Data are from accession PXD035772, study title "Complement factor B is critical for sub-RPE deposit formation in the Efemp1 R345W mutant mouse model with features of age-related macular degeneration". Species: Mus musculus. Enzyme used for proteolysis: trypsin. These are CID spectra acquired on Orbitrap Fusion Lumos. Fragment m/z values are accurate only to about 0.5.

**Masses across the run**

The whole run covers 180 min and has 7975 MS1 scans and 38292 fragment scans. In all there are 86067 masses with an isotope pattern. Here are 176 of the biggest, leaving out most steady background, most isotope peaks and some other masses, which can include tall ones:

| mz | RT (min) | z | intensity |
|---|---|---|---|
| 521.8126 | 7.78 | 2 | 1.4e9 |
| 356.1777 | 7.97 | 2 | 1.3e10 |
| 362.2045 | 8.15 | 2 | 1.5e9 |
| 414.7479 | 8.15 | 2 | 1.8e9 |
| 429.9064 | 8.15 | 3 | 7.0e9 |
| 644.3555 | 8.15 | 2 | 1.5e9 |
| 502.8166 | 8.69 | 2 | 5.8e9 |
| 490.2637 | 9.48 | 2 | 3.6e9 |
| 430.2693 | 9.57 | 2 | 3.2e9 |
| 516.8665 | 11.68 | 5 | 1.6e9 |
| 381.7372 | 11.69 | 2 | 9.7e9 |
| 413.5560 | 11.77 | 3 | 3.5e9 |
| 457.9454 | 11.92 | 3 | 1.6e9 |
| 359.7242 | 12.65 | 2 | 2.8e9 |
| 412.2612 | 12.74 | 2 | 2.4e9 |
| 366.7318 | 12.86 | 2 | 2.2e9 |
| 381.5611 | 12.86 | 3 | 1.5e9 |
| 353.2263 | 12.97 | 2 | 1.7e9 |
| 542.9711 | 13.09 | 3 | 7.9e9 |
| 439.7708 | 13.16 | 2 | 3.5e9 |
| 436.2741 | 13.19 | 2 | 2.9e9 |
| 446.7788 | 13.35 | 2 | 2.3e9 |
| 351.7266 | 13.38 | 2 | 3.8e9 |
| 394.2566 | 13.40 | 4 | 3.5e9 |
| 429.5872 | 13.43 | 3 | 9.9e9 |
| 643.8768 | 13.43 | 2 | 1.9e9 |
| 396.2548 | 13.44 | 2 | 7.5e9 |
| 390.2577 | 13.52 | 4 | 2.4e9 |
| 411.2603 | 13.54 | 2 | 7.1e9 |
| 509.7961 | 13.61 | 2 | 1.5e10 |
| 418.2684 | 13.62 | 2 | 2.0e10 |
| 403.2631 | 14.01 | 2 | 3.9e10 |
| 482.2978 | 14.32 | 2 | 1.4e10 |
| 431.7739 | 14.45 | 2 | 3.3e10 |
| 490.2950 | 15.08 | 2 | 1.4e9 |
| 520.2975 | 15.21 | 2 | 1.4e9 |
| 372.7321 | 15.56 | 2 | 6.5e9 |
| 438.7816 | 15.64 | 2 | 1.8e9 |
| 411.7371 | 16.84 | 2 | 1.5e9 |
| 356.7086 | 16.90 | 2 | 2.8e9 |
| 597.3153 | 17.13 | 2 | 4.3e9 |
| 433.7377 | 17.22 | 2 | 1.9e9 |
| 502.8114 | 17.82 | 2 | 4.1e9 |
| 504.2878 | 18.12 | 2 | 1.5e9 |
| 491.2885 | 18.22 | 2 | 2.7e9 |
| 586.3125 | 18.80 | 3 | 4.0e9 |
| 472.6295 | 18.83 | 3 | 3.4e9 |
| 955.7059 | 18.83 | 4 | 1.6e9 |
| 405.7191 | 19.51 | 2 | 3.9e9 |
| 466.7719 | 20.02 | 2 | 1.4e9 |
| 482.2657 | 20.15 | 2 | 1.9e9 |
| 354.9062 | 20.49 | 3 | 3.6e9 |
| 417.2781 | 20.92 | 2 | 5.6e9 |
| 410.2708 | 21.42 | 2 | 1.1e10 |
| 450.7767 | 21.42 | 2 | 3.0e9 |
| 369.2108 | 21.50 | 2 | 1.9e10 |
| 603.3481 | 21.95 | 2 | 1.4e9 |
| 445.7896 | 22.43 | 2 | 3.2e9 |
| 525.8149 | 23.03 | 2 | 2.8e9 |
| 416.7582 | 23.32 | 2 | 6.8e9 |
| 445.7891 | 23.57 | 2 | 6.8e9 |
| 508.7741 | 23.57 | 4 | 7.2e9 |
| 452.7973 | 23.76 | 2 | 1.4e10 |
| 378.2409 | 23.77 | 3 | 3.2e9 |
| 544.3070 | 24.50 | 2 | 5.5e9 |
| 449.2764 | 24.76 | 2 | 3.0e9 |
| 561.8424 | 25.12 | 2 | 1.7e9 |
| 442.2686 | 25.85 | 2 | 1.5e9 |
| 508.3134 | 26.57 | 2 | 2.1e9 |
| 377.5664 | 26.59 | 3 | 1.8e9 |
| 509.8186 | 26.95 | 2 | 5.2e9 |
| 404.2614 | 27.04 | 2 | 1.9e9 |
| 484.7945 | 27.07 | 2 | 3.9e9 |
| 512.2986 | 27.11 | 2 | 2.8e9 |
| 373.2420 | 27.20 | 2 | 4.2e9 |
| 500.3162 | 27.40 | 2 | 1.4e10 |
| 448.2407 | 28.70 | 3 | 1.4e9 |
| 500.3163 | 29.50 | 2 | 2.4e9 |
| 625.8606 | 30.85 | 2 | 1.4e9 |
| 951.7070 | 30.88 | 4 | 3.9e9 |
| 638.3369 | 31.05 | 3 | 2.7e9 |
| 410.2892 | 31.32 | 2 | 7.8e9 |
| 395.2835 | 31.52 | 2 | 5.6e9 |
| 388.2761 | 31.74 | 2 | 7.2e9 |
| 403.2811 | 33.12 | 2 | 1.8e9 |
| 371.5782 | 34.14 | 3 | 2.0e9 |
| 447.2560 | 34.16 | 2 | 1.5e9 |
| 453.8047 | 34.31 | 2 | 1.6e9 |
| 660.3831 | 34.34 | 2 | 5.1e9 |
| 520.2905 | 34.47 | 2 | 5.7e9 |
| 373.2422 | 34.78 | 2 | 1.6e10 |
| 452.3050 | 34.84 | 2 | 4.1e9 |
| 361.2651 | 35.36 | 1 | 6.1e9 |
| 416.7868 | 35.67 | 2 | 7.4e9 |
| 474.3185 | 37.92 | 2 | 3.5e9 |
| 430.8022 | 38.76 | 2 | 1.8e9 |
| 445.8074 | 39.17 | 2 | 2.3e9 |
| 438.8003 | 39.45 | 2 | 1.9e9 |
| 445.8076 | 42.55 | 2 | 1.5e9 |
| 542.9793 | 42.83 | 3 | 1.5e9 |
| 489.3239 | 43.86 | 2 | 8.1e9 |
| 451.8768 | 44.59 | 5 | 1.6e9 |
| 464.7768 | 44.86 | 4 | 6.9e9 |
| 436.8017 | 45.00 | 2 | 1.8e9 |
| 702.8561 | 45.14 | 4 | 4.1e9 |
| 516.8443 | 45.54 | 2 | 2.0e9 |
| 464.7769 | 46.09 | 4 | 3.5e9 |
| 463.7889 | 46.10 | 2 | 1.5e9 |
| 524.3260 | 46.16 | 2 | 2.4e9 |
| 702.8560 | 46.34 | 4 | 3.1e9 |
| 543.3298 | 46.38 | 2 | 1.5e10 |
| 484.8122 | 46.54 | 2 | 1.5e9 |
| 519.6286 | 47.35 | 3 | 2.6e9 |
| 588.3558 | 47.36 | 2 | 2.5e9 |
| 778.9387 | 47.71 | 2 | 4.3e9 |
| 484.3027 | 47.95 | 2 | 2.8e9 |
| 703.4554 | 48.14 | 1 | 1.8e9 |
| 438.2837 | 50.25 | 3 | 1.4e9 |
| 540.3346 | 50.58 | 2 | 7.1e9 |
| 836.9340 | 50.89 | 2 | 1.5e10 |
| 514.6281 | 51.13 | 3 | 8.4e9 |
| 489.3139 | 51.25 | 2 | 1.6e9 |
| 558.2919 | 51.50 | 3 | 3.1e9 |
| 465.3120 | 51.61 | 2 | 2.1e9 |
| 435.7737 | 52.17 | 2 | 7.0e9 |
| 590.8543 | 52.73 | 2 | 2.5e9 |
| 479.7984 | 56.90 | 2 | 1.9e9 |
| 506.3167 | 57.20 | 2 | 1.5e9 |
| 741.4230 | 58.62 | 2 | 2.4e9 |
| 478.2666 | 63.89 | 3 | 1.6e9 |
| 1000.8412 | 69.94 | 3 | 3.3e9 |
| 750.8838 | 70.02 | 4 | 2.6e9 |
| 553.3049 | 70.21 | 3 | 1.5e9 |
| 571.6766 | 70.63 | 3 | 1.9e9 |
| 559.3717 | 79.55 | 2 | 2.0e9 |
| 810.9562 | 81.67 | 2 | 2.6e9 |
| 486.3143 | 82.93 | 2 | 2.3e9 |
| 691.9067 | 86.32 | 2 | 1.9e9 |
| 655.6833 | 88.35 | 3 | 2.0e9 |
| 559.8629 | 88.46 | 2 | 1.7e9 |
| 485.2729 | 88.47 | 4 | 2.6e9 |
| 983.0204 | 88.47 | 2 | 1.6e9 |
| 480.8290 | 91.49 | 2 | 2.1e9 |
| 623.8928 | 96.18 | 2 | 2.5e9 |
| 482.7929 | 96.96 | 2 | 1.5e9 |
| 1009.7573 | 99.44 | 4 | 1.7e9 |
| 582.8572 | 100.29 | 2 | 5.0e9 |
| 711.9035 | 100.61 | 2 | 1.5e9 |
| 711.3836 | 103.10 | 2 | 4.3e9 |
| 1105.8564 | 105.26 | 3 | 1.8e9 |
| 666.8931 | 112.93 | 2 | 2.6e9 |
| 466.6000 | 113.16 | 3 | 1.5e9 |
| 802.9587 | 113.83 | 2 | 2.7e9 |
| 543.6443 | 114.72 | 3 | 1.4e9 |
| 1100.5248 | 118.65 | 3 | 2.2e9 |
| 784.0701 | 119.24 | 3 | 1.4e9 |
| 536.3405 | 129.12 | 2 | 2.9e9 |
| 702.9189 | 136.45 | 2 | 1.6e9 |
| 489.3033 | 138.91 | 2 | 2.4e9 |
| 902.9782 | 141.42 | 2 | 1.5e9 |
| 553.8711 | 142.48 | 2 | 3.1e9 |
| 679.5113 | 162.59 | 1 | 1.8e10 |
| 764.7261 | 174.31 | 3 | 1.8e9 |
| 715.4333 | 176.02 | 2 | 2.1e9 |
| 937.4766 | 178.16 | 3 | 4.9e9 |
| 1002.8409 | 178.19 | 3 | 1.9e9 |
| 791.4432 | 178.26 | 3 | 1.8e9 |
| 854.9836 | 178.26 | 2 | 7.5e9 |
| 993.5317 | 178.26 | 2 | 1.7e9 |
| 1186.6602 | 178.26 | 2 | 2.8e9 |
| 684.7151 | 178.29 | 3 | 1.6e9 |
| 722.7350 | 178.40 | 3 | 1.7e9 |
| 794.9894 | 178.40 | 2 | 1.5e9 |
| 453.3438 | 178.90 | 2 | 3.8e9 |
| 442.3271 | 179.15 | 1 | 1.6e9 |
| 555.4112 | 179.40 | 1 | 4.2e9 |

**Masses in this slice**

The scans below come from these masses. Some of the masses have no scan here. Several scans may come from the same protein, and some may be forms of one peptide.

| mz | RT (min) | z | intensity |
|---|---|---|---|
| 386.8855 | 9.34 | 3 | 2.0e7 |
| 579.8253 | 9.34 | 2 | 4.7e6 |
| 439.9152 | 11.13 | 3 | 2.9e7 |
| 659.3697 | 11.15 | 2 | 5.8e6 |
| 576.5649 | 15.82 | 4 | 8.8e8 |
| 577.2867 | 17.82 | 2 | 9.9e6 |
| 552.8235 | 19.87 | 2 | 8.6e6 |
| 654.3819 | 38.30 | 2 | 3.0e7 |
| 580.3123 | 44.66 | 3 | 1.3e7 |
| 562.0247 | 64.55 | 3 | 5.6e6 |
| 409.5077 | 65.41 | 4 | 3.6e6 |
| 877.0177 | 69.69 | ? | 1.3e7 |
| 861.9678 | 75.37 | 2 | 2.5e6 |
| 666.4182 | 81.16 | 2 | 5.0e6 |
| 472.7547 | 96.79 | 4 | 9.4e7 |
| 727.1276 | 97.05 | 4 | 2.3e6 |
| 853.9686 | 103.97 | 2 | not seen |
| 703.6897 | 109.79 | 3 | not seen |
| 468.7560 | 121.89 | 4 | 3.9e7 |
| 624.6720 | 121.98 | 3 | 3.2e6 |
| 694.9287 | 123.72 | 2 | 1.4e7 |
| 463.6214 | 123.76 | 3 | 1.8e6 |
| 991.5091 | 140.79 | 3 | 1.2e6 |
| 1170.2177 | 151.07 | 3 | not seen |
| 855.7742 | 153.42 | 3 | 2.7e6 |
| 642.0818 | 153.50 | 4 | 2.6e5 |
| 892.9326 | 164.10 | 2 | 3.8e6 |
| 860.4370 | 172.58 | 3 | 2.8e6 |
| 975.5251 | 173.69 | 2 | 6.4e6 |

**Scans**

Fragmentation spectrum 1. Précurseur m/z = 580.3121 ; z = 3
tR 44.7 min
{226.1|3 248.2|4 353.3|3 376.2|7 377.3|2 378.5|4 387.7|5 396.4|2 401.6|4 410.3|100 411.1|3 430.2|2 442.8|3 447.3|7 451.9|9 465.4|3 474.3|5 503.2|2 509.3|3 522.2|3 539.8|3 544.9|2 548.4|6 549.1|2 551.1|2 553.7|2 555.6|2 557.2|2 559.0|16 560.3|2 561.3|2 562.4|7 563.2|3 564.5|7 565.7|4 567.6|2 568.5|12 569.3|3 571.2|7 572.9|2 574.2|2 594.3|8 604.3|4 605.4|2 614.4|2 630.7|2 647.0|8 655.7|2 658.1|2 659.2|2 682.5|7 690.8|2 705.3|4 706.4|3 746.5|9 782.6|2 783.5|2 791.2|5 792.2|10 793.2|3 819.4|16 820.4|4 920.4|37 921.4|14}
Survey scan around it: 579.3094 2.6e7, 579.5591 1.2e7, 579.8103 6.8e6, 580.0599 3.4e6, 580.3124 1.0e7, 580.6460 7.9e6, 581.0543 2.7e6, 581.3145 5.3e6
Fragment ions: 376.2 = y1 +K[TMT6plex]; 447.3 = y2 +A; 594.3 = y3 +M[Oxidation]; 819.4 = y5 +PQ; 410.3 = y5^2; 474.3 = y6^2 +Q; 568.5 = y8^2 +TS; 604.3 = b3 +[TMT6plex]-NLM[Oxidation]; 920.4 = b6 +TSQ; 647.0 = b9^2 +PQM[Oxidation]; 451.9 = b6-H2O^2; 377.3 = y1+i; 820.4 = y5+i; 921.4 = b6+i
Best hit: [TMT6plex]-NLM[Oxidation]TSQPQM[Oxidation]AK[TMT6plex] (very strong)
Protein: Plakophilin-1 (Pkp1, P97350)

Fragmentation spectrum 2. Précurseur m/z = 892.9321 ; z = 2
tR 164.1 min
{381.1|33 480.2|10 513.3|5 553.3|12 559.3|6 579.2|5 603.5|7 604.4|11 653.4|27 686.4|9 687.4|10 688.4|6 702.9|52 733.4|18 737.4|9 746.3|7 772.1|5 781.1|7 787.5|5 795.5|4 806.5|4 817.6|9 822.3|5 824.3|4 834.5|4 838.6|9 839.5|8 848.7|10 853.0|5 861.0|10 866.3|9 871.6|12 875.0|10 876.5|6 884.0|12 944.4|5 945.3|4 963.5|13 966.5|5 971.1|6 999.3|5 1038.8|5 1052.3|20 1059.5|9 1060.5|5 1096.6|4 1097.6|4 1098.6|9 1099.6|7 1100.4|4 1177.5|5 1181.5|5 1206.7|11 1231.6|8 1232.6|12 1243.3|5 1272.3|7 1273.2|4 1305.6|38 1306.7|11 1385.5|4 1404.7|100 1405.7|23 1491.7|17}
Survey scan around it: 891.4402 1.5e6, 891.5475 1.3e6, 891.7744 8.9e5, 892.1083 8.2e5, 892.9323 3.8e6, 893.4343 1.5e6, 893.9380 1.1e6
Fragment ions: 381.1 = y3 +SC[Carbamidomethyl]D; 480.2 = y4 +V; 579.2 = y5 +V; 822.3 = y7 +DQ; 1052.3 = y9 +TE; 1272.3 = y11 +GY; 1385.5 = y12 +L; 513.3 = b3 +[TMT6plex]-GIL; 733.4 = b5 +GY; 834.5 = b6 +T; 963.5 = b7 +E; 1206.7 = b9 +DQ; 1305.6 = b10 +V; 1404.7 = b11 +V; 1491.7 = b12 +S; 553.3 = b4-NH3; 806.5 = a6; 884.0 = precursor-H2O^2; 1273.2 = y11+i; 1306.7 = b10+i; 1405.7 = b11+i
Best hit: [TMT6plex]-GILGYTEDQVVSC[Carbamidomethyl]D (very strong)
Protein: Glyceraldehyde-3-phosphate dehydrogenase (Gapdh, P16858)

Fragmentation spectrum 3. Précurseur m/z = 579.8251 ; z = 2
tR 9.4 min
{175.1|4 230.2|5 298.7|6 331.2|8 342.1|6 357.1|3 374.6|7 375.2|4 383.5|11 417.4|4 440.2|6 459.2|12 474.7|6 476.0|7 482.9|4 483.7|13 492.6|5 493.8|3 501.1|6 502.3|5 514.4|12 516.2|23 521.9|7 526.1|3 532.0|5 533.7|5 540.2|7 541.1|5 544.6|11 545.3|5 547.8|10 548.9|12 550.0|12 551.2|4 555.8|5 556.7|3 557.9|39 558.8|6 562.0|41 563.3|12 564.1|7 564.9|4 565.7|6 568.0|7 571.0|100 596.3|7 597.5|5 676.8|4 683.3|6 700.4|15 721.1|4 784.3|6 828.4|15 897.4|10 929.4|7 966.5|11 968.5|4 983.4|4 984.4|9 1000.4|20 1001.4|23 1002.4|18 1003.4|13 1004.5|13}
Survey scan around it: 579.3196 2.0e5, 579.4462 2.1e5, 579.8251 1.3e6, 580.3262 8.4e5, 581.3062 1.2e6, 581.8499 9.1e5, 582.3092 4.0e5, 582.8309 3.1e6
Fragment ions: 175.1 = y1 +R; 375.2 = y3 +LS; 563.3 = y5 +ST; 700.4 = y6 +H; 828.4 = y7 +Q; 331.2 = b1 +[TMT6plex]-T; 459.2 = b2 +Q; 596.3 = b3 +H; 784.3 = b5 +ST; 897.4 = b6 +L; 984.4 = b7 +S; 545.3 = y5-H2O; 966.5 = b7-H2O; 571.0 = precursor-H2O^2
Best hit: [TMT6plex]-TQHSTLSR (very strong)
Protein: Syntaxin-1B (Stx1b, P61264) (or a close relative)

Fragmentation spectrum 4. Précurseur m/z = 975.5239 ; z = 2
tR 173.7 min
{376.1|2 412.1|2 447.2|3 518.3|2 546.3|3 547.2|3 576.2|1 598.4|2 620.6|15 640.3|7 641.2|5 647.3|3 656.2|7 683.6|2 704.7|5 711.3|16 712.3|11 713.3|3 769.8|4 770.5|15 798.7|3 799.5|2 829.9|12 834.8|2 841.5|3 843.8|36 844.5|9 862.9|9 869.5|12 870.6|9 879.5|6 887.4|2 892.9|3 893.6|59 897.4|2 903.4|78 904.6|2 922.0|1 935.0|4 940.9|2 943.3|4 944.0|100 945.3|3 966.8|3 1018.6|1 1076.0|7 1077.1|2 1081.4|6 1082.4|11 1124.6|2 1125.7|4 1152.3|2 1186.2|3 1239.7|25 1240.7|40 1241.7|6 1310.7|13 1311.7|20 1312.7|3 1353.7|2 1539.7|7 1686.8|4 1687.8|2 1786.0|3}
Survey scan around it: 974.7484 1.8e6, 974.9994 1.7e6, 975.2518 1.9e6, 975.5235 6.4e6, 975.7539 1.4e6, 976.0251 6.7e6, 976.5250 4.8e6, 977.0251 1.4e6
Fragment ions: 412.1 = y3 +FVM[Oxidation]; 640.3 = y5 +PM; 711.3 = y6 +A; 1081.4 = y10; 598.4 = b3 +[TMT6plex]-RVI; 798.7 = b5 +IS; 869.5 = b6 +A; 1124.6 = b9 +PSA; 1239.7 = b10 +D; 620.6 = b10^2; 1310.7 = b11 +A; 843.8 = b14^2 +PMF; 770.5 = a5; 841.5 = a6; 799.5 = b5+i
Best hit: [TMT6plex]-RVIISAPSADAPMFVM[Oxidation] (very strong)
Protein: Glyceraldehyde-3-phosphate dehydrogenase (Gapdh, P16858)

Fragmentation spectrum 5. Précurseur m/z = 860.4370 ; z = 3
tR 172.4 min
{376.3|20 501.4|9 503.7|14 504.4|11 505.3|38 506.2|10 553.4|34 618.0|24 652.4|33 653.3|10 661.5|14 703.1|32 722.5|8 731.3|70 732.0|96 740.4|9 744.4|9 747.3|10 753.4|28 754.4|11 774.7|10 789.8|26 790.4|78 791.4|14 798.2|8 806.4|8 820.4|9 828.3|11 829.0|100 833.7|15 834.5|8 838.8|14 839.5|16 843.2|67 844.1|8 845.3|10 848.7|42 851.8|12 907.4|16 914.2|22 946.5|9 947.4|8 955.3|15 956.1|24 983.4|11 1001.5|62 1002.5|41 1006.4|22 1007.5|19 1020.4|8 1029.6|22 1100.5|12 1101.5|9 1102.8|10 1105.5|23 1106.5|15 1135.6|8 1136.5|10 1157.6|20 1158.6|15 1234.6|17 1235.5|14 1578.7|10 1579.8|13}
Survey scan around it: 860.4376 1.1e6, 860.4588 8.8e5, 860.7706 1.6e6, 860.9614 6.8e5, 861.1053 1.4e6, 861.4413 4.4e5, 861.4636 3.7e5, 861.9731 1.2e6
Fragment ions: 376.3 = y1 +K[TMT6plex]; 505.3 = y2 +E; 652.4 = y3 +M[Oxidation]; 753.4 = y4 +T; 1001.5 = y6 +FT; 501.4 = y6^2; 1100.5 = y7 +V; 1157.6 = y8 +G; 744.4 = b6; 907.4 = b7 +Y; 1006.4 = b8 +V; 503.7 = b8^2; 1105.5 = b9 +V; 553.4 = b9^2; 1234.6 = b10 +E; 618.0 = b10^2; 661.5 = b11^2 +S; 740.4 = b13^2 +TG; 1578.7 = b14 +V; 789.8 = b14^2; 914.2 = b16^2 +FT; 1102.8 = b19^2 +TM[Oxidation]E; 703.1 = b12-H2O^2; 731.3 = b13-H2O^2; 983.4 = y15^2 or y6-H2O; 506.2 = y2+i; 653.3 = y3+i; 754.4 = y4+i; 1002.5 = y6+i; 1101.5 = y7+i; 1106.5 = b9+i; 1158.6 = y8+i; 1235.5 = b10+i
Best hit: [TMT6plex]-GEAGAEYVVESTGVFTTM[Oxidation]EK[TMT6plex] (very strong)
Protein: Glyceraldehyde-3-phosphate dehydrogenase (Gapdh, P16858)

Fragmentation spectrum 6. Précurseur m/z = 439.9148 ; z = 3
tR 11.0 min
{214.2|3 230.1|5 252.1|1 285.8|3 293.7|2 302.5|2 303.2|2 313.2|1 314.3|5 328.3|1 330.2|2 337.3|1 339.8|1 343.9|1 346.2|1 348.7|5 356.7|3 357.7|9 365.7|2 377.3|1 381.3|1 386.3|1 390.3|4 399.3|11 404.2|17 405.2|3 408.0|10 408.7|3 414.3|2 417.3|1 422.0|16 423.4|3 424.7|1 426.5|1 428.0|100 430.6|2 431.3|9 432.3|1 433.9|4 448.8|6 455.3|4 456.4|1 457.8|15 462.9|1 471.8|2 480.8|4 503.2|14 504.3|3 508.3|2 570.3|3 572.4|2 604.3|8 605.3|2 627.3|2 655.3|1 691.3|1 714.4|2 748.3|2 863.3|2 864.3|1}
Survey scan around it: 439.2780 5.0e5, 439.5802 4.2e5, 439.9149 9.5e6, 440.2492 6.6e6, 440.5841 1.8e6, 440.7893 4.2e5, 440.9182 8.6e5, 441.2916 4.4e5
Fragment ions: 303.2 = y2 +QR; 404.2 = y3 +T; 503.2 = y4 +V; 604.3 = y5 +T; 863.3 = y8 +DGS; 480.8 = y9^2 +P; 455.3 = b2 +K[TMT6plex]P; 570.3 = b3 +D; 285.8 = b3^2; 314.3 = b4^2 +G; 357.7 = b5^2 +S; 408.0 = b6^2 +T; 457.8 = b7^2 +V; 293.7 = y5-H2O^2; 348.7 = b5-H2O^2; 399.3 = b6-H2O^2; 448.8 = b7-H2O^2; 405.2 = y3+i; 456.4 = b2+i; 504.3 = y4+i; 605.3 = y5+i; 864.3 = y8+i
Best hit: K[TMT6plex]PDGSTVTQR (strong)
Protein: Pyridoxal kinase (Pdxk, Q8K183)

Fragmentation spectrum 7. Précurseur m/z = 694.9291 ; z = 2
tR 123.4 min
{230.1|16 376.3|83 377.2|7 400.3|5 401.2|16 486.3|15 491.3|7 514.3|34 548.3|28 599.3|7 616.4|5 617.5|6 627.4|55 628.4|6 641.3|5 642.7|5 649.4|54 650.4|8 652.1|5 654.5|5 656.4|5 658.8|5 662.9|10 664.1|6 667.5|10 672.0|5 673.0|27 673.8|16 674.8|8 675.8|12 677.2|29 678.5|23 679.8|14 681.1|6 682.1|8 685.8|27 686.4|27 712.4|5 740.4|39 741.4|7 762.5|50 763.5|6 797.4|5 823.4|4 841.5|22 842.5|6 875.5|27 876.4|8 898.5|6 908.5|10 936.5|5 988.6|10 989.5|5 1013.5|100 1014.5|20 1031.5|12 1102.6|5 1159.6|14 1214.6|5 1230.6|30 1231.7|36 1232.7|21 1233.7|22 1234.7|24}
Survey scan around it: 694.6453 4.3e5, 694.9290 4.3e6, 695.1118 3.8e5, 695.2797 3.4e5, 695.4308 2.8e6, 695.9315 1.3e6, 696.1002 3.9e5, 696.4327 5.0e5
Fragment ions: 376.3 = y1 +K[TMT6plex]; 491.3 = y2 +D; 548.3 = y3 +G; 649.4 = y4 +T; 762.5 = y5 +L; 875.5 = y6 +L; 988.6 = y7 +L; 1102.6 = y8 +N; 401.2 = b2 +[TMT6plex]-GN; 514.3 = b3 +L; 627.4 = b4 +L; 740.4 = b5 +L; 841.5 = b6 +T; 898.5 = b7 +G; 1013.5 = b8 +D; 486.3 = a3; 599.3 = a4; 712.4 = a5; 685.8 = precursor-H2O^2; 377.2 = y1+i; 628.4 = b4+i; 650.4 = y4+i; 741.4 = b5+i; 763.5 = y5+i; 842.5 = b6+i; 876.4 = y6+i; 989.5 = y7+i; 1014.5 = b8+i
Best hit: [TMT6plex]-GNLLLTGDK[TMT6plex] (very strong)
Protein: E3 ubiquitin-protein ligase UBR4 (Ubr4, A2AN08)

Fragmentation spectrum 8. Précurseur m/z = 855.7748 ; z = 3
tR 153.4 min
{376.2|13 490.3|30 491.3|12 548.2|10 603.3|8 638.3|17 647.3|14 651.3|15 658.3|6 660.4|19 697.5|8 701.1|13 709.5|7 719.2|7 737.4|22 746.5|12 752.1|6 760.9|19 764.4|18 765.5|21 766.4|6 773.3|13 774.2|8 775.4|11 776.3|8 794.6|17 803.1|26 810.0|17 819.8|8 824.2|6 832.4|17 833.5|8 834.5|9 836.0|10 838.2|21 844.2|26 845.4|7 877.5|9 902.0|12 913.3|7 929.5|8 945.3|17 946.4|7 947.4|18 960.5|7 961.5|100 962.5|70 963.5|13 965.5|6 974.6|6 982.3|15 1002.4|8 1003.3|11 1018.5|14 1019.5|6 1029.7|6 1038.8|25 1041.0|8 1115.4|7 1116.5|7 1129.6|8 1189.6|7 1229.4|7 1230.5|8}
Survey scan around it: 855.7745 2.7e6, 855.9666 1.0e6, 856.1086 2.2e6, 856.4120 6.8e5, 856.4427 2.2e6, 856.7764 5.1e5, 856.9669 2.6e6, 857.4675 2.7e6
Fragment ions: 376.2 = y1 +K[TMT6plex]; 490.3 = y2 +N; 603.3 = y3 +L; 660.4 = y4 +G; 775.4 = y5 +D; 832.4 = y6 +G; 947.4 = y7 +D; 1018.5 = y8 +A; 803.1 = y14^2; 1041.0 = y18^2; 719.2 = b5; 961.5 = b7 +EI; 810.0 = b14^2; 929.5 = y7-H2O; 765.5 = b13-H2O^2; 491.3 = y2+i; 833.5 = y6+i; 962.5 = b7+i; 1019.5 = y8+i
Best hit: [TMT6plex]-SPASFEIPASTTEADGDGLNK[TMT6plex] (very strong)
Protein: Isoform 3 of Transforming acidic coiled-coil-containing protein 2 (Tacc2, Q9JJG0-3) (or a close relative)

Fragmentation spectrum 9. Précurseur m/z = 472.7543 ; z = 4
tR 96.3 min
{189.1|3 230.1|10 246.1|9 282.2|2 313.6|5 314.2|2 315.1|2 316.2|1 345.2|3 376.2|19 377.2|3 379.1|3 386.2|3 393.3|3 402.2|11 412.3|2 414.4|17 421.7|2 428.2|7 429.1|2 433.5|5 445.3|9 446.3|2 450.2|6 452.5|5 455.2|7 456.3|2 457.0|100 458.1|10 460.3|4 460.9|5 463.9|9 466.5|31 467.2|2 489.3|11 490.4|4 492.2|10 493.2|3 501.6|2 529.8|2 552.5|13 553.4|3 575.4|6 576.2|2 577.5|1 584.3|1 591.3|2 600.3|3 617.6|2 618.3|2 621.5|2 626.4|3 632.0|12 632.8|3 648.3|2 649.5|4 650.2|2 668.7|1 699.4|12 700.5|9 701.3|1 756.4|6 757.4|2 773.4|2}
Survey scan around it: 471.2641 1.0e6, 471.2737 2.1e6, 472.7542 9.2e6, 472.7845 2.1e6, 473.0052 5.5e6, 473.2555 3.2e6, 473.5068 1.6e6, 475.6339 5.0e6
Fragment ions: 376.2 = y1 +K[TMT6plex]; 489.3 = y2 +I; 626.4 = y3 +H; 552.5 = y7^2; 414.4 = y8^3 +H; 649.5 = y9^2 +G; 699.4 = y10^2 +V; 466.5 = y10^3; 756.4 = y11^2 +D; 492.2 = b2 +[TMT6plex]-M[Oxidation]D; 648.3 = b4 +VG; 421.7 = b6^2 +HG; 575.4 = b8^2 +C[Carbamidomethyl]F; 632.0 = b9^2 +I; 490.4 = y2+i; 493.2 = b2+i
Best hit: [TMT6plex]-M[Oxidation]DVGHGC[Carbamidomethyl]FIHIK[TMT6plex] (very strong)
Protein: Stefin-1 (Stfa1, P35175)

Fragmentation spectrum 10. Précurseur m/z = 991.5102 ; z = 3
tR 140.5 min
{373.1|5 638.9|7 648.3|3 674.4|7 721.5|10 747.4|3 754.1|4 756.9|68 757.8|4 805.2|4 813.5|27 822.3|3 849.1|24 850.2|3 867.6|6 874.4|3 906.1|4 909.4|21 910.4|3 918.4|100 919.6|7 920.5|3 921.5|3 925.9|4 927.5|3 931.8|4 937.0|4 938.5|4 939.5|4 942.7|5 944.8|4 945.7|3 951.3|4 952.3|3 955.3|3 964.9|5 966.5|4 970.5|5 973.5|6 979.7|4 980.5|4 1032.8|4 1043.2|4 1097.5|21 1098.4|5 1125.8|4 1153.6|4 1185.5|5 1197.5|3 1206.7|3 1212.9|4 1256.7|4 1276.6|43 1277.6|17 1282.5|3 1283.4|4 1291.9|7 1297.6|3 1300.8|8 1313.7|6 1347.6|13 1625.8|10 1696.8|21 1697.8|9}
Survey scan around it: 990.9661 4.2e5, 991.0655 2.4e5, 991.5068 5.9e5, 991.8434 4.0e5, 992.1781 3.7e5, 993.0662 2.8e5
Fragment ions: 373.1 = y3 +PTR; 648.3 = y6 +SST; 822.3 = y8 +SS; 909.4 = y9 +S; 1276.6 = y13; 638.9 = y13^2; 1347.6 = y14 +A; 674.4 = y14^2; 1185.5 = b8; 1313.7 = b9 +Q; 721.5 = b10^2 +Q; 756.9 = b11^2 +A; 1625.8 = b12 +L; 813.5 = b12^2; 1696.8 = b13 +A; 849.1 = b13^2; 1206.7 = b21^2; 1300.8 = b23^2 +ST; 910.4 = y9+i; 1277.6 = y13+i; 1697.8 = b13+i
Best hit: [TMT6plex]-ISEEQQQLQQALAPAQASSSSSTPTR (strong)
Protein: Golgin subfamily A member 4 (Golga4, Q91VW5)

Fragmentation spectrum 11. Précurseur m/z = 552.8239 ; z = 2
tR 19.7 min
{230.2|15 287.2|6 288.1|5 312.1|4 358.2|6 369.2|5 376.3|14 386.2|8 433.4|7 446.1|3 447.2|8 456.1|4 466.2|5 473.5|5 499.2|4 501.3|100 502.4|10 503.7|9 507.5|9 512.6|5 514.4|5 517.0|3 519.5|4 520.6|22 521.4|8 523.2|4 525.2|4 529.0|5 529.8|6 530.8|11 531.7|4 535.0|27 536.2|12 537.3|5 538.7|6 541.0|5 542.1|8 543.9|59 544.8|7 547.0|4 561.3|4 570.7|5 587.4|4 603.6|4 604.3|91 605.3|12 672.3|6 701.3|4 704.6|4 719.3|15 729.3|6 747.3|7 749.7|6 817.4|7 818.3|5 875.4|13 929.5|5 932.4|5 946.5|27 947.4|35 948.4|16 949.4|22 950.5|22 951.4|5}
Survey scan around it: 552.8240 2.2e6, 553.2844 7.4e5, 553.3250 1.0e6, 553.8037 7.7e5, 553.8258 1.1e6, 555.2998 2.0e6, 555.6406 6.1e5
Fragment ions: 376.3 = y1 +K[TMT6plex]; 433.4 = y2 +G; 604.3 = y4 +GN; 719.3 = y5 +D; 287.2 = b1 +[TMT6plex]-G; 386.2 = b2 +V; 501.3 = b3 +D; 672.3 = b5 +GN; 729.3 = b6 +G; 543.9 = precursor-H2O^2; 502.4 = b3+i; 605.3 = y4+i
Best hit: [TMT6plex]-GVDGNGK[TMT6plex] (very strong)
Protein: E3 ubiquitin-protein ligase UBR4 (Ubr4, A2AN08)

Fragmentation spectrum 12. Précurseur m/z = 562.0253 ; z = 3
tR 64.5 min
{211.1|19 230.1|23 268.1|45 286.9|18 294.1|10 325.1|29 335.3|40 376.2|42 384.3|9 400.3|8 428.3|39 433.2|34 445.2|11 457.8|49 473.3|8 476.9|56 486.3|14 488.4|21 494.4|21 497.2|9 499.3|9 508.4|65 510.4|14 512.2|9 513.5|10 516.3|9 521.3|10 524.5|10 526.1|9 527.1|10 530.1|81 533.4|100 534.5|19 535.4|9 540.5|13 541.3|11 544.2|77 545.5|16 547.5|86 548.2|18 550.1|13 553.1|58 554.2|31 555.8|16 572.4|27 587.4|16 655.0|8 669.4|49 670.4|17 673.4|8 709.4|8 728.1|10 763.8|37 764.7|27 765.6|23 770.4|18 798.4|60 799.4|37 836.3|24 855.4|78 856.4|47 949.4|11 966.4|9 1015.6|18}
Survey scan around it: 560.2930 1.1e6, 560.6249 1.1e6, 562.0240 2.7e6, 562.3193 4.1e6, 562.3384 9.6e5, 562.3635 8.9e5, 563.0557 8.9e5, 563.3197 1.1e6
Fragment ions: 376.2 = y1 +K[TMT6plex]; 572.4 = y3 +PV; 286.9 = y3^2; 669.4 = y4 +P; 335.3 = y4^2; 770.4 = y5 +T; 587.4 = b1 +[TMT6plex]-K[TMT6plex]; 294.1 = b1^2; 457.8 = b4^2 +PTE; 1015.6 = b5 +T; 508.4 = b5^2; 655.0 = b8^2 +PPV; 670.4 = y4+i
Best hit: [TMT6plex]-K[TMT6plex]PTETPPVK[TMT6plex] (moderate)
Protein: Isoform 3 of Transforming acidic coiled-coil-containing protein 2 (Tacc2, Q9JJG0-3) (or a close relative), if the peptide is right

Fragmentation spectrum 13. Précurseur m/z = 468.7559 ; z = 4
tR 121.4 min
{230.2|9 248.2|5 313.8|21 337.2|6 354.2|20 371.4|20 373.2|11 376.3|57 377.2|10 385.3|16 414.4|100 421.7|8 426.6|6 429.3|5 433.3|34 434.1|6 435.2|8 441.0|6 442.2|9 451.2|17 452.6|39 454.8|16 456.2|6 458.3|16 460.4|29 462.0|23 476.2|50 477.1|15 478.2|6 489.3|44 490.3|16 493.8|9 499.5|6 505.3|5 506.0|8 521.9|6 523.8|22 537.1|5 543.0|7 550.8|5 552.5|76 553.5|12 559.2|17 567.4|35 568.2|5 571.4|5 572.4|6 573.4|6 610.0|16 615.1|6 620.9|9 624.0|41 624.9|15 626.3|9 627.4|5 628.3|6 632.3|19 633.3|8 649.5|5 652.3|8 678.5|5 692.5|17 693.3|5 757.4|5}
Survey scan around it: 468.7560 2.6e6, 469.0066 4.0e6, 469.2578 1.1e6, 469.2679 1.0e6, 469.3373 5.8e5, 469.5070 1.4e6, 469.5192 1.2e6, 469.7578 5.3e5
Compared with scan 9, this peptide measures about 15.99 Da lighter. Shared peaks include that scan's y1, y2, y3, y7^2 and y9^2. Moved by the same mass, divided by the ion's charge: scan 9's b2 to 476.2, b4 to 632.3, b8^2 to 567.4, b9^2 to 624.0.
Fragment ions: 376.3 = y1 +K[TMT6plex]; 489.3 = y2 +I; 626.3 = y3 +H; 313.8 = y3^2; 523.8 = y6^2 +C[Carbamidomethyl]FI; 552.5 = y7^2 +G; 620.9 = y8^2 +H; 649.5 = y9^2 +G; 433.3 = y9^3; 476.2 = b2 +[TMT6plex]-MD; 632.3 = b4 +VG; 385.3 = b5^2 +H; 493.8 = b7^2 +GC[Carbamidomethyl]; 567.4 = b8^2 +F; 624.0 = b9^2 +I; 692.5 = b10^2 +H; 458.3 = b2-H2O; 377.2 = y1+i; 477.1 = b2+i; 490.3 = y2+i; 633.3 = b4+i
Best hit: [TMT6plex]-MDVGHGC[Carbamidomethyl]FIHIK[TMT6plex] (very strong)
Protein: Stefin-1 (Stfa1, P35175)

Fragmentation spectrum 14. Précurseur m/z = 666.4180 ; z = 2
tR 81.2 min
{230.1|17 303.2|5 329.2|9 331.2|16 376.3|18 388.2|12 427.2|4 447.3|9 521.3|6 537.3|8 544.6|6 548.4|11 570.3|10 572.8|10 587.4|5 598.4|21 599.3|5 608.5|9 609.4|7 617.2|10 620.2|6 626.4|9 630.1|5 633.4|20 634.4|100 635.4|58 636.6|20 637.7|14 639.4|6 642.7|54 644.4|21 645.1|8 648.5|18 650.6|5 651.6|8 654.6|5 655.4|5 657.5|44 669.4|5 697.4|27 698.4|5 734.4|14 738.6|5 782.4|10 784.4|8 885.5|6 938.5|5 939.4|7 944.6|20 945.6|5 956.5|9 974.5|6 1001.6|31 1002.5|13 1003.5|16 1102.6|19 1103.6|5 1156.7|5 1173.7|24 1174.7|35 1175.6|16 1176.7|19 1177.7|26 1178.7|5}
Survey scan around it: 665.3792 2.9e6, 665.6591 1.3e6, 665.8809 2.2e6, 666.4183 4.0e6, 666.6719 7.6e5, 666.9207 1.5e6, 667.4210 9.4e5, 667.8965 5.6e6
Fragment ions: 376.3 = y1 +K[TMT6plex]; 447.3 = y2 +A; 548.4 = y3 +T; 635.4 = y4 +S; 734.4 = y5 +V; 944.6 = y7 +PL; 1001.6 = y8 +G; 331.2 = b1 +[TMT6plex]-T; 388.2 = b2 +G; 598.4 = b4 +PL; 697.4 = b5 +V; 784.4 = b6 +S; 885.5 = b7 +T; 956.5 = b8 +A; 938.5 = b8-H2O; 303.2 = a1; 570.3 = a4; 669.4 = a5; 657.5 = precursor-H2O^2; 599.3 = b4+i; 636.6 = y4+i; 698.4 = b5+i; 945.6 = y7+i; 1002.5 = y8+i
Best hit: [TMT6plex]-TGPLVSTAK[TMT6plex] (very strong)
Protein: Obscurin, cytoskeletal calmodulin and titin-interacting RhoGEF (Obscn, A0A571BEB2)

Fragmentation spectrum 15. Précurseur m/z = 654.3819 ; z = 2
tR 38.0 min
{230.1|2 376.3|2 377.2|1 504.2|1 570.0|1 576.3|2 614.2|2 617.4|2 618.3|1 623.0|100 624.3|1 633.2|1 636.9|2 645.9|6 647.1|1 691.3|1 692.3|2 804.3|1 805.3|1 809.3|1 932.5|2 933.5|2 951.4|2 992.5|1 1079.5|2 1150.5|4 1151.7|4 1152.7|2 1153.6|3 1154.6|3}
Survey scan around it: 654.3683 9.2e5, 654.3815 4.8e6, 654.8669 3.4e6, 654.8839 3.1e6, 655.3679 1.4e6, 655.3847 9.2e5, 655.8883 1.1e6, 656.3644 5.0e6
Fragment ions: 376.3 = y1 +K[TMT6plex]; 617.4 = y3 +IQ; 932.5 = b7
Best hit: [TMT6plex]-SGSTEIQK[TMT6plex] (strong)
Protein: Plakophilin-1 (Pkp1, P97350)

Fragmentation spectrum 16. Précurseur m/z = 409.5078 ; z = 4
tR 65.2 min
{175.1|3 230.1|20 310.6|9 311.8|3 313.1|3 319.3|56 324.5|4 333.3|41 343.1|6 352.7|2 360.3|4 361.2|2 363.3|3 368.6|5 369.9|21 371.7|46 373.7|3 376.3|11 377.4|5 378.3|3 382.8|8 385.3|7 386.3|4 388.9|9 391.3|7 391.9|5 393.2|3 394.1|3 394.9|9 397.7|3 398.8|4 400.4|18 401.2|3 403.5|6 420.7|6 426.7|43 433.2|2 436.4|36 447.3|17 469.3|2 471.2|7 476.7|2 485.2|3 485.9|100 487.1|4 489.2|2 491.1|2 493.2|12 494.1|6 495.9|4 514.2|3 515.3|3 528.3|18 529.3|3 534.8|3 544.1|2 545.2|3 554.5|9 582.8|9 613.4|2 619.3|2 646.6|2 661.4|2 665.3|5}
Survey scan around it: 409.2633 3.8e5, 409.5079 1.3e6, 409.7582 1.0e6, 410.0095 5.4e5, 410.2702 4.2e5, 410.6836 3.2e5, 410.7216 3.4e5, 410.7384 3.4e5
Fragment ions: 376.3 = y1 +K[TMT6plex]; 371.7 = y4^2 +PLR; 436.4 = y5^2 +E; 485.9 = y6^2 +V; 554.5 = y7^2 +H; 369.9 = y7^3; 582.8 = y8^2 +G; 388.9 = y8^3; 471.2 = b2 +[TMT6plex]-LQ; 528.3 = b3 +G; 665.3 = b4 +H; 333.3 = b4^2; 382.8 = b5^2 +V; 447.3 = b6^2 +E; 529.3 = b3+i
Best hit: [TMT6plex]-LQGHVEPLRK[TMT6plex] (very strong)
Protein: E3 ubiquitin-protein ligase TRIM41 (Trim41, Q5NCC3)

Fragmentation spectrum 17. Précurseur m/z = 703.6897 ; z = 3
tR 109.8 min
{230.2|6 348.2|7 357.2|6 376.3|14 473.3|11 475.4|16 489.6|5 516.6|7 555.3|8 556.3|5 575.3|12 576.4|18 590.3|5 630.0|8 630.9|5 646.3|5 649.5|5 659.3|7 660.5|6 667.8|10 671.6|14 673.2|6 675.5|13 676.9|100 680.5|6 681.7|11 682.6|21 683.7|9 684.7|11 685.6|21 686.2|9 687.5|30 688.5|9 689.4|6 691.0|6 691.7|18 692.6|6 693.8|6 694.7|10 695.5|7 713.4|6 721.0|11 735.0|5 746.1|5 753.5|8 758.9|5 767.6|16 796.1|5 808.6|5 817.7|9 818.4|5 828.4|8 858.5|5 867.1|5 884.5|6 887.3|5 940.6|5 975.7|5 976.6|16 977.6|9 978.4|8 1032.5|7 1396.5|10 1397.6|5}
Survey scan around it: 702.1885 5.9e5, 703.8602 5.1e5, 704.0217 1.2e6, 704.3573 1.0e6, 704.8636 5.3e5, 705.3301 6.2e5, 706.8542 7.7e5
Fragment ions: 376.3 = y1 +K[TMT6plex]; 475.4 = y2 +V; 576.4 = y3 +T; 713.4 = y4 +H; 357.2 = y4^2; 828.4 = y5 +D; 975.7 = y6 +F; 1032.5 = y7 +G; 646.3 = y9^2 +C[Carbamidomethyl]V; 575.3 = b3 +[TMT6plex]-MVD; 818.4 = b5 +EN; 1396.5 = b10; 767.6 = b11^2 +H; 817.7 = b12^2 +T; 858.5 = b13-H2O^2; 1397.6 = b10+i
Best hit: [TMT6plex]-MVDENC[Carbamidomethyl]VGFDHTVK[TMT6plex] (very strong)
Protein: Multifunctional protein CAD (Cad, B2RQC6)

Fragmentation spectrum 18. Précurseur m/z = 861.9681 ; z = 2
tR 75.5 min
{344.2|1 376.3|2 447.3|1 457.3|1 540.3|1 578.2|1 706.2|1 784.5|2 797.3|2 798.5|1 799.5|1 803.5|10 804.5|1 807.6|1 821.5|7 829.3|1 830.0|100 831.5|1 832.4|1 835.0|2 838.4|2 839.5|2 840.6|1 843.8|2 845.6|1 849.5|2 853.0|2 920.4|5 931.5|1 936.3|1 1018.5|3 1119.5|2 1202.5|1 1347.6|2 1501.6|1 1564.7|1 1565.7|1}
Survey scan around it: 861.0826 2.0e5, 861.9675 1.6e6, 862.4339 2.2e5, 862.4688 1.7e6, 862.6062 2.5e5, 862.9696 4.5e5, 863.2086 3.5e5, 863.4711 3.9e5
Against scan 1, the neutral mass is about 15.99 Da lighter. Recurring here: scan 1's b6 and y2. Shifted by that mass: that scan's y5 to 803.5.
Fragment ions: 447.3 = y2 +AK[TMT6plex]; 803.5 = y5 +PQM; 1018.5 = y7 +SQ; 1119.5 = y8 +T; 920.4 = b6; 804.5 = y5+i
Best hit: [TMT6plex]-NLM[Oxidation]TSQPQMAK[TMT6plex] (strong)
Protein: Plakophilin-1 (Pkp1, P97350)

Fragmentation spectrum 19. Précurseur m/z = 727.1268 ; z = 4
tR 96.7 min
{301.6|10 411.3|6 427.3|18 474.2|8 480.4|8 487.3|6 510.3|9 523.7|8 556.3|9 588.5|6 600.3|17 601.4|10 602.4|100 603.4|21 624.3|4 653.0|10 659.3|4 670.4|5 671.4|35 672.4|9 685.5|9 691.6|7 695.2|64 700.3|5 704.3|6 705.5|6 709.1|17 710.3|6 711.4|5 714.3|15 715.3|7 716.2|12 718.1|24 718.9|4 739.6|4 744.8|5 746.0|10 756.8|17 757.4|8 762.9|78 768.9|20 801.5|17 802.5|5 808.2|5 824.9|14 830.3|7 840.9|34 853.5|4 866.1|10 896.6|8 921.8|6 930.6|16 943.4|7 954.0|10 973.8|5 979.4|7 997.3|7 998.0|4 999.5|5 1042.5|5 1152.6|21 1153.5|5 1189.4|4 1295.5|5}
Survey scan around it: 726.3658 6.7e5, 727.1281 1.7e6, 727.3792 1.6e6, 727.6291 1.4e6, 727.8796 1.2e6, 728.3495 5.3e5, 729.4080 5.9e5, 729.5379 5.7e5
Fragment ions: 602.4 = y3 +PEK[TMT6plex]; 301.6 = y3^2; 480.4 = y4^2 +K[TMT6plex]; 588.5 = y6^2 +ES; 653.0 = y7^2 +E; 896.6 = y11^2; 954.0 = y12^2 +D; 746.0 = y16^3; 600.3 = b4; 671.4 = b5 +A; 999.5 = b9; 801.5 = b14^2; 866.1 = b15^2 +E; 930.6 = b16^2 +E; 973.8 = b17^2 +S; 1152.6 = b18^2 +K[TMT6plex]; 603.4 = y3+i; 672.4 = b5+i
Best hit: [TMT6plex]-VSALAGPSSDDENEEESK[TMT6plex]PEK[TMT6plex] (very strong)
Protein: E3 ubiquitin-protein ligase HECTD1 (Hectd1, Q69ZR2)

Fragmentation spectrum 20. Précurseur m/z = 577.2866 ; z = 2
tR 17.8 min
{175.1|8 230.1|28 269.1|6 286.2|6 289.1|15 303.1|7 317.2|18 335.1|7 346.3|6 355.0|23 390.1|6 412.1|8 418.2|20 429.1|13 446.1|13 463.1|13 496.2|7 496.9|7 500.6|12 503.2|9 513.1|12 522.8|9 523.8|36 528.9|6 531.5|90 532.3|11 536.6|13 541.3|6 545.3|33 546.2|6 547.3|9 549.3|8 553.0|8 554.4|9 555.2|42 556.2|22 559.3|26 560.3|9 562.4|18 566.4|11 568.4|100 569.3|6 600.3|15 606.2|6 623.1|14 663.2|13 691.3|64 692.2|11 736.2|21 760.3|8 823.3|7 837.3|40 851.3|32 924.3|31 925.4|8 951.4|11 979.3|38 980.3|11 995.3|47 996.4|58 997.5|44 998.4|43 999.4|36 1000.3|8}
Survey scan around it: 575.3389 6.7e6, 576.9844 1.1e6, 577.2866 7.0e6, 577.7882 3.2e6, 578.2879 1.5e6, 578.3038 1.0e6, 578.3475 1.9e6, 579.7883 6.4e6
Fragment ions: 175.1 = y1 +R; 303.1 = y2 +Q; 463.1 = y3 +C[Carbamidomethyl]; 623.1 = y4 +C[Carbamidomethyl]; 736.2 = y5 +L; 837.3 = y6 +T; 317.2 = b1 +[TMT6plex]-S; 418.2 = b2 +T; 691.3 = b4 +LC[Carbamidomethyl]; 851.3 = b5 +C[Carbamidomethyl]; 979.3 = b6 +Q; 286.2 = y2-NH3; 446.1 = y3-NH3; 606.2 = y4-NH3; 289.1 = a1; 390.1 = a2; 503.2 = a3; 823.3 = a5; 951.4 = a6; 568.4 = precursor-H2O^2; 692.2 = b4+i; 980.3 = b6+i
Best hit: [TMT6plex]-STLC[Carbamidomethyl]C[Carbamidomethyl]QR (very strong)
Protein: A-kinase anchor protein 13 (Akap13, E9Q394)

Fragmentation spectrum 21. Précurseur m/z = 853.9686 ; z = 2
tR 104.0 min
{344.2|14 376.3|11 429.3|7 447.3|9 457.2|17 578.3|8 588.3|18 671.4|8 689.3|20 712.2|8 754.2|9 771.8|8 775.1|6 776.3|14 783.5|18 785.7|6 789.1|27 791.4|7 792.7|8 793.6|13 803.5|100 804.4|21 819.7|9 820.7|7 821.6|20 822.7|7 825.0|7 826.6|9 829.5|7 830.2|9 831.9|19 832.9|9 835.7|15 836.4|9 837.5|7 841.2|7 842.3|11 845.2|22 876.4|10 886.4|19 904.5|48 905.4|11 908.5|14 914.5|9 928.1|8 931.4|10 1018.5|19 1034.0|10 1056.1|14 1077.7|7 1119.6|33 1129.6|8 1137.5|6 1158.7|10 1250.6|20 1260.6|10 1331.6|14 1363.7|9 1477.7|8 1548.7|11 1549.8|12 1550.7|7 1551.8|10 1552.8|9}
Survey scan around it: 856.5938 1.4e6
Relative to scan 18, the neutral mass is about 16.00 Da lighter. Shared peaks include scan 18's y2, y5, y7 and y8. Moved by the same mass: scan 18's b6 to 904.5.
Fragment ions: 376.3 = y1 +K[TMT6plex]; 447.3 = y2 +A; 578.3 = y3 +M; 803.5 = y5 +PQ; 931.4 = y6 +Q; 1018.5 = y7 +S; 1119.6 = y8 +T; 1250.6 = y9 +M; 1363.7 = y10 +L; 344.2 = b1 +[TMT6plex]-N; 457.2 = b2 +L; 588.3 = b3 +M; 689.3 = b4 +T; 776.3 = b5 +S; 904.5 = b6 +Q; 1129.6 = b8 +PQ; 1260.6 = b9 +M; 1331.6 = b10 +A; 914.5 = y6-NH3; 671.4 = b4-H2O; 886.4 = b6-H2O; 876.4 = a6; 845.2 = precursor-H2O^2; 804.4 = y5+i; 905.4 = b6+i
Best hit: [TMT6plex]-NLMTSQPQMAK[TMT6plex] (very strong)
Protein: Plakophilin-1 (Pkp1, P97350)

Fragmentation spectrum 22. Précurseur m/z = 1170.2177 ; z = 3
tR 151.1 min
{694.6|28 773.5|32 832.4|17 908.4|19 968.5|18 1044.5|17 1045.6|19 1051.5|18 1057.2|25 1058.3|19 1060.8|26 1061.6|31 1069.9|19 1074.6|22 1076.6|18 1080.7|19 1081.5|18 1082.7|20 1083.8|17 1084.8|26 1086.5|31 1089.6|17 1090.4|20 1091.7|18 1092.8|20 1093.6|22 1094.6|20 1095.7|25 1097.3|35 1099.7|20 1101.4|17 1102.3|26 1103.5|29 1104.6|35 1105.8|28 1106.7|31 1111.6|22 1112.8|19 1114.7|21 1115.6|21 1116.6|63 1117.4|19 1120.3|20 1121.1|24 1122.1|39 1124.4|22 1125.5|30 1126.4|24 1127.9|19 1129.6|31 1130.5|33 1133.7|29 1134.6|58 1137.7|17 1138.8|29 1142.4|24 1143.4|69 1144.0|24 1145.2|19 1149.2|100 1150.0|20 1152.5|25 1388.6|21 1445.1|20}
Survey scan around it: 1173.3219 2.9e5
Fragment ions: 1388.6 = y10; 1061.6 = y17^2; 773.5 = b6; 1143.4 = b10; 1125.5 = b10-H2O; 832.4 = b14^2 or a7; 1126.4 = b10-H2O+i
Best hit: [TMT6plex]-RGTGGDSGPEEDYLSLGAEAC[Carbamidomethyl]NFM[Oxidation]QSSAK[TMT6plex] (weak)
Protein: Synaptopodin-2 (Synpo2, Q91YE8), if the peptide is right

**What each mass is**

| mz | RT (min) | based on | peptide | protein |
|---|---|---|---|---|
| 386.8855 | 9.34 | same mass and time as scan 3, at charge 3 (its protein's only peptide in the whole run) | [TMT6plex]-TQHSTLSR | Stx1b (or a close relative) (rests on one peptide) |
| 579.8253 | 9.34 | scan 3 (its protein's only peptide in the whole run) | [TMT6plex]-TQHSTLSR | Stx1b (or a close relative) (rests on one peptide) |
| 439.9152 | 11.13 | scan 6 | K[TMT6plex]PDGSTVTQR | Pdxk |
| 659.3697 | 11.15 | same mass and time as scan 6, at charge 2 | K[TMT6plex]PDGSTVTQR | Pdxk |
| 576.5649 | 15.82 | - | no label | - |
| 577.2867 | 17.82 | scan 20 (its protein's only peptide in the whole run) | [TMT6plex]-STLC[Carbamidomethyl]C[Carbamidomethyl]QR | Akap13 (rests on one peptide) |
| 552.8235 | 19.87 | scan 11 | [TMT6plex]-GVDGNGK[TMT6plex] | Ubr4 |
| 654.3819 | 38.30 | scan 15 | [TMT6plex]-SGSTEIQK[TMT6plex] | Pkp1 |
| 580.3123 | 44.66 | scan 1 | [TMT6plex]-NLM[Oxidation]TSQPQM[Oxidation]AK[TMT6plex] | Pkp1 |
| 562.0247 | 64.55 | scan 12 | [TMT6plex]-K[TMT6plex]PTETPPVK[TMT6plex] (uncertain) | Tacc2 (or a close relative), if the peptide is right |
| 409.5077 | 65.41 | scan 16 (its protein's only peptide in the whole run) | [TMT6plex]-LQGHVEPLRK[TMT6plex] | Trim41 (rests on one peptide) |
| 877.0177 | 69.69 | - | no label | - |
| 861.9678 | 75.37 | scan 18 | [TMT6plex]-NLM[Oxidation]TSQPQMAK[TMT6plex] | Pkp1 |
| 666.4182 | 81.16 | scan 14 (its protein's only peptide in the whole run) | [TMT6plex]-TGPLVSTAK[TMT6plex] | Obscn (rests on one peptide) |
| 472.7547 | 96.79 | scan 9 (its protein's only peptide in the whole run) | [TMT6plex]-M[Oxidation]DVGHGC[Carbamidomethyl]FIHIK[TMT6plex] | Stfa1 (rests on one peptide) |
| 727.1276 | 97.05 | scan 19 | [TMT6plex]-VSALAGPSSDDENEEESK[TMT6plex]PEK[TMT6plex] | Hectd1 |
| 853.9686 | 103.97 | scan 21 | [TMT6plex]-NLMTSQPQMAK[TMT6plex] | Pkp1 |
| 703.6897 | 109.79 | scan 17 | [TMT6plex]-MVDENC[Carbamidomethyl]VGFDHTVK[TMT6plex] | Cad |
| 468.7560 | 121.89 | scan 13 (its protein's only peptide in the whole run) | [TMT6plex]-MDVGHGC[Carbamidomethyl]FIHIK[TMT6plex] | Stfa1 (rests on one peptide) |
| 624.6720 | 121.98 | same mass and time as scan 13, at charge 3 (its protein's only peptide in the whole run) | [TMT6plex]-MDVGHGC[Carbamidomethyl]FIHIK[TMT6plex] | Stfa1 (rests on one peptide) |
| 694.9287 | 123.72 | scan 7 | [TMT6plex]-GNLLLTGDK[TMT6plex] | Ubr4 |
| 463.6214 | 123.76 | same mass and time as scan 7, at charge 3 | [TMT6plex]-GNLLLTGDK[TMT6plex] | Ubr4 |
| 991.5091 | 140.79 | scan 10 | [TMT6plex]-ISEEQQQLQQALAPAQASSSSSTPTR | Golga4 |
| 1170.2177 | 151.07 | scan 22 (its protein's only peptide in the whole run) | [TMT6plex]-RGTGGDSGPEEDYLSLGAEAC[Carbamidomethyl]NFM[Oxidation]QSSAK[TMT6plex] (uncertain) | Synpo2, if the peptide is right (rests on one peptide) |
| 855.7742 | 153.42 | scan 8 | [TMT6plex]-SPASFEIPASTTEADGDGLNK[TMT6plex] | Tacc2 (or a close relative) |
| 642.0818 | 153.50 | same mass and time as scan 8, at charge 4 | [TMT6plex]-SPASFEIPASTTEADGDGLNK[TMT6plex] | Tacc2 (or a close relative) |
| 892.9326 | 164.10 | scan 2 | [TMT6plex]-GILGYTEDQVVSC[Carbamidomethyl]D | Gapdh |
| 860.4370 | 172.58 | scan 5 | [TMT6plex]-GEAGAEYVVESTGVFTTM[Oxidation]EK[TMT6plex] | Gapdh |
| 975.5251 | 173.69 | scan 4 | [TMT6plex]-RVIISAPSADAPMFVM[Oxidation] | Gapdh |

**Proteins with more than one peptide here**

- Scans 1, 15, 18 and 21: 2 peptides of Plakophilin-1 (Pkp1, P97350). These scans cover residues 342-349 and 647-657 of its 728 residues.
- Scans 2, 4 and 5: 3 peptides of Glyceraldehyde-3-phosphate dehydrogenase (Gapdh, P16858). These scans cover residues 86-105, 116-131 and 270-283 of its 333 residues.
- Scans 7 and 11: 2 peptides of E3 ubiquitin-protein ligase UBR4 (Ubr4, A2AN08). These scans cover residues 4076-4082 and 4580-4588 of its 5180 residues.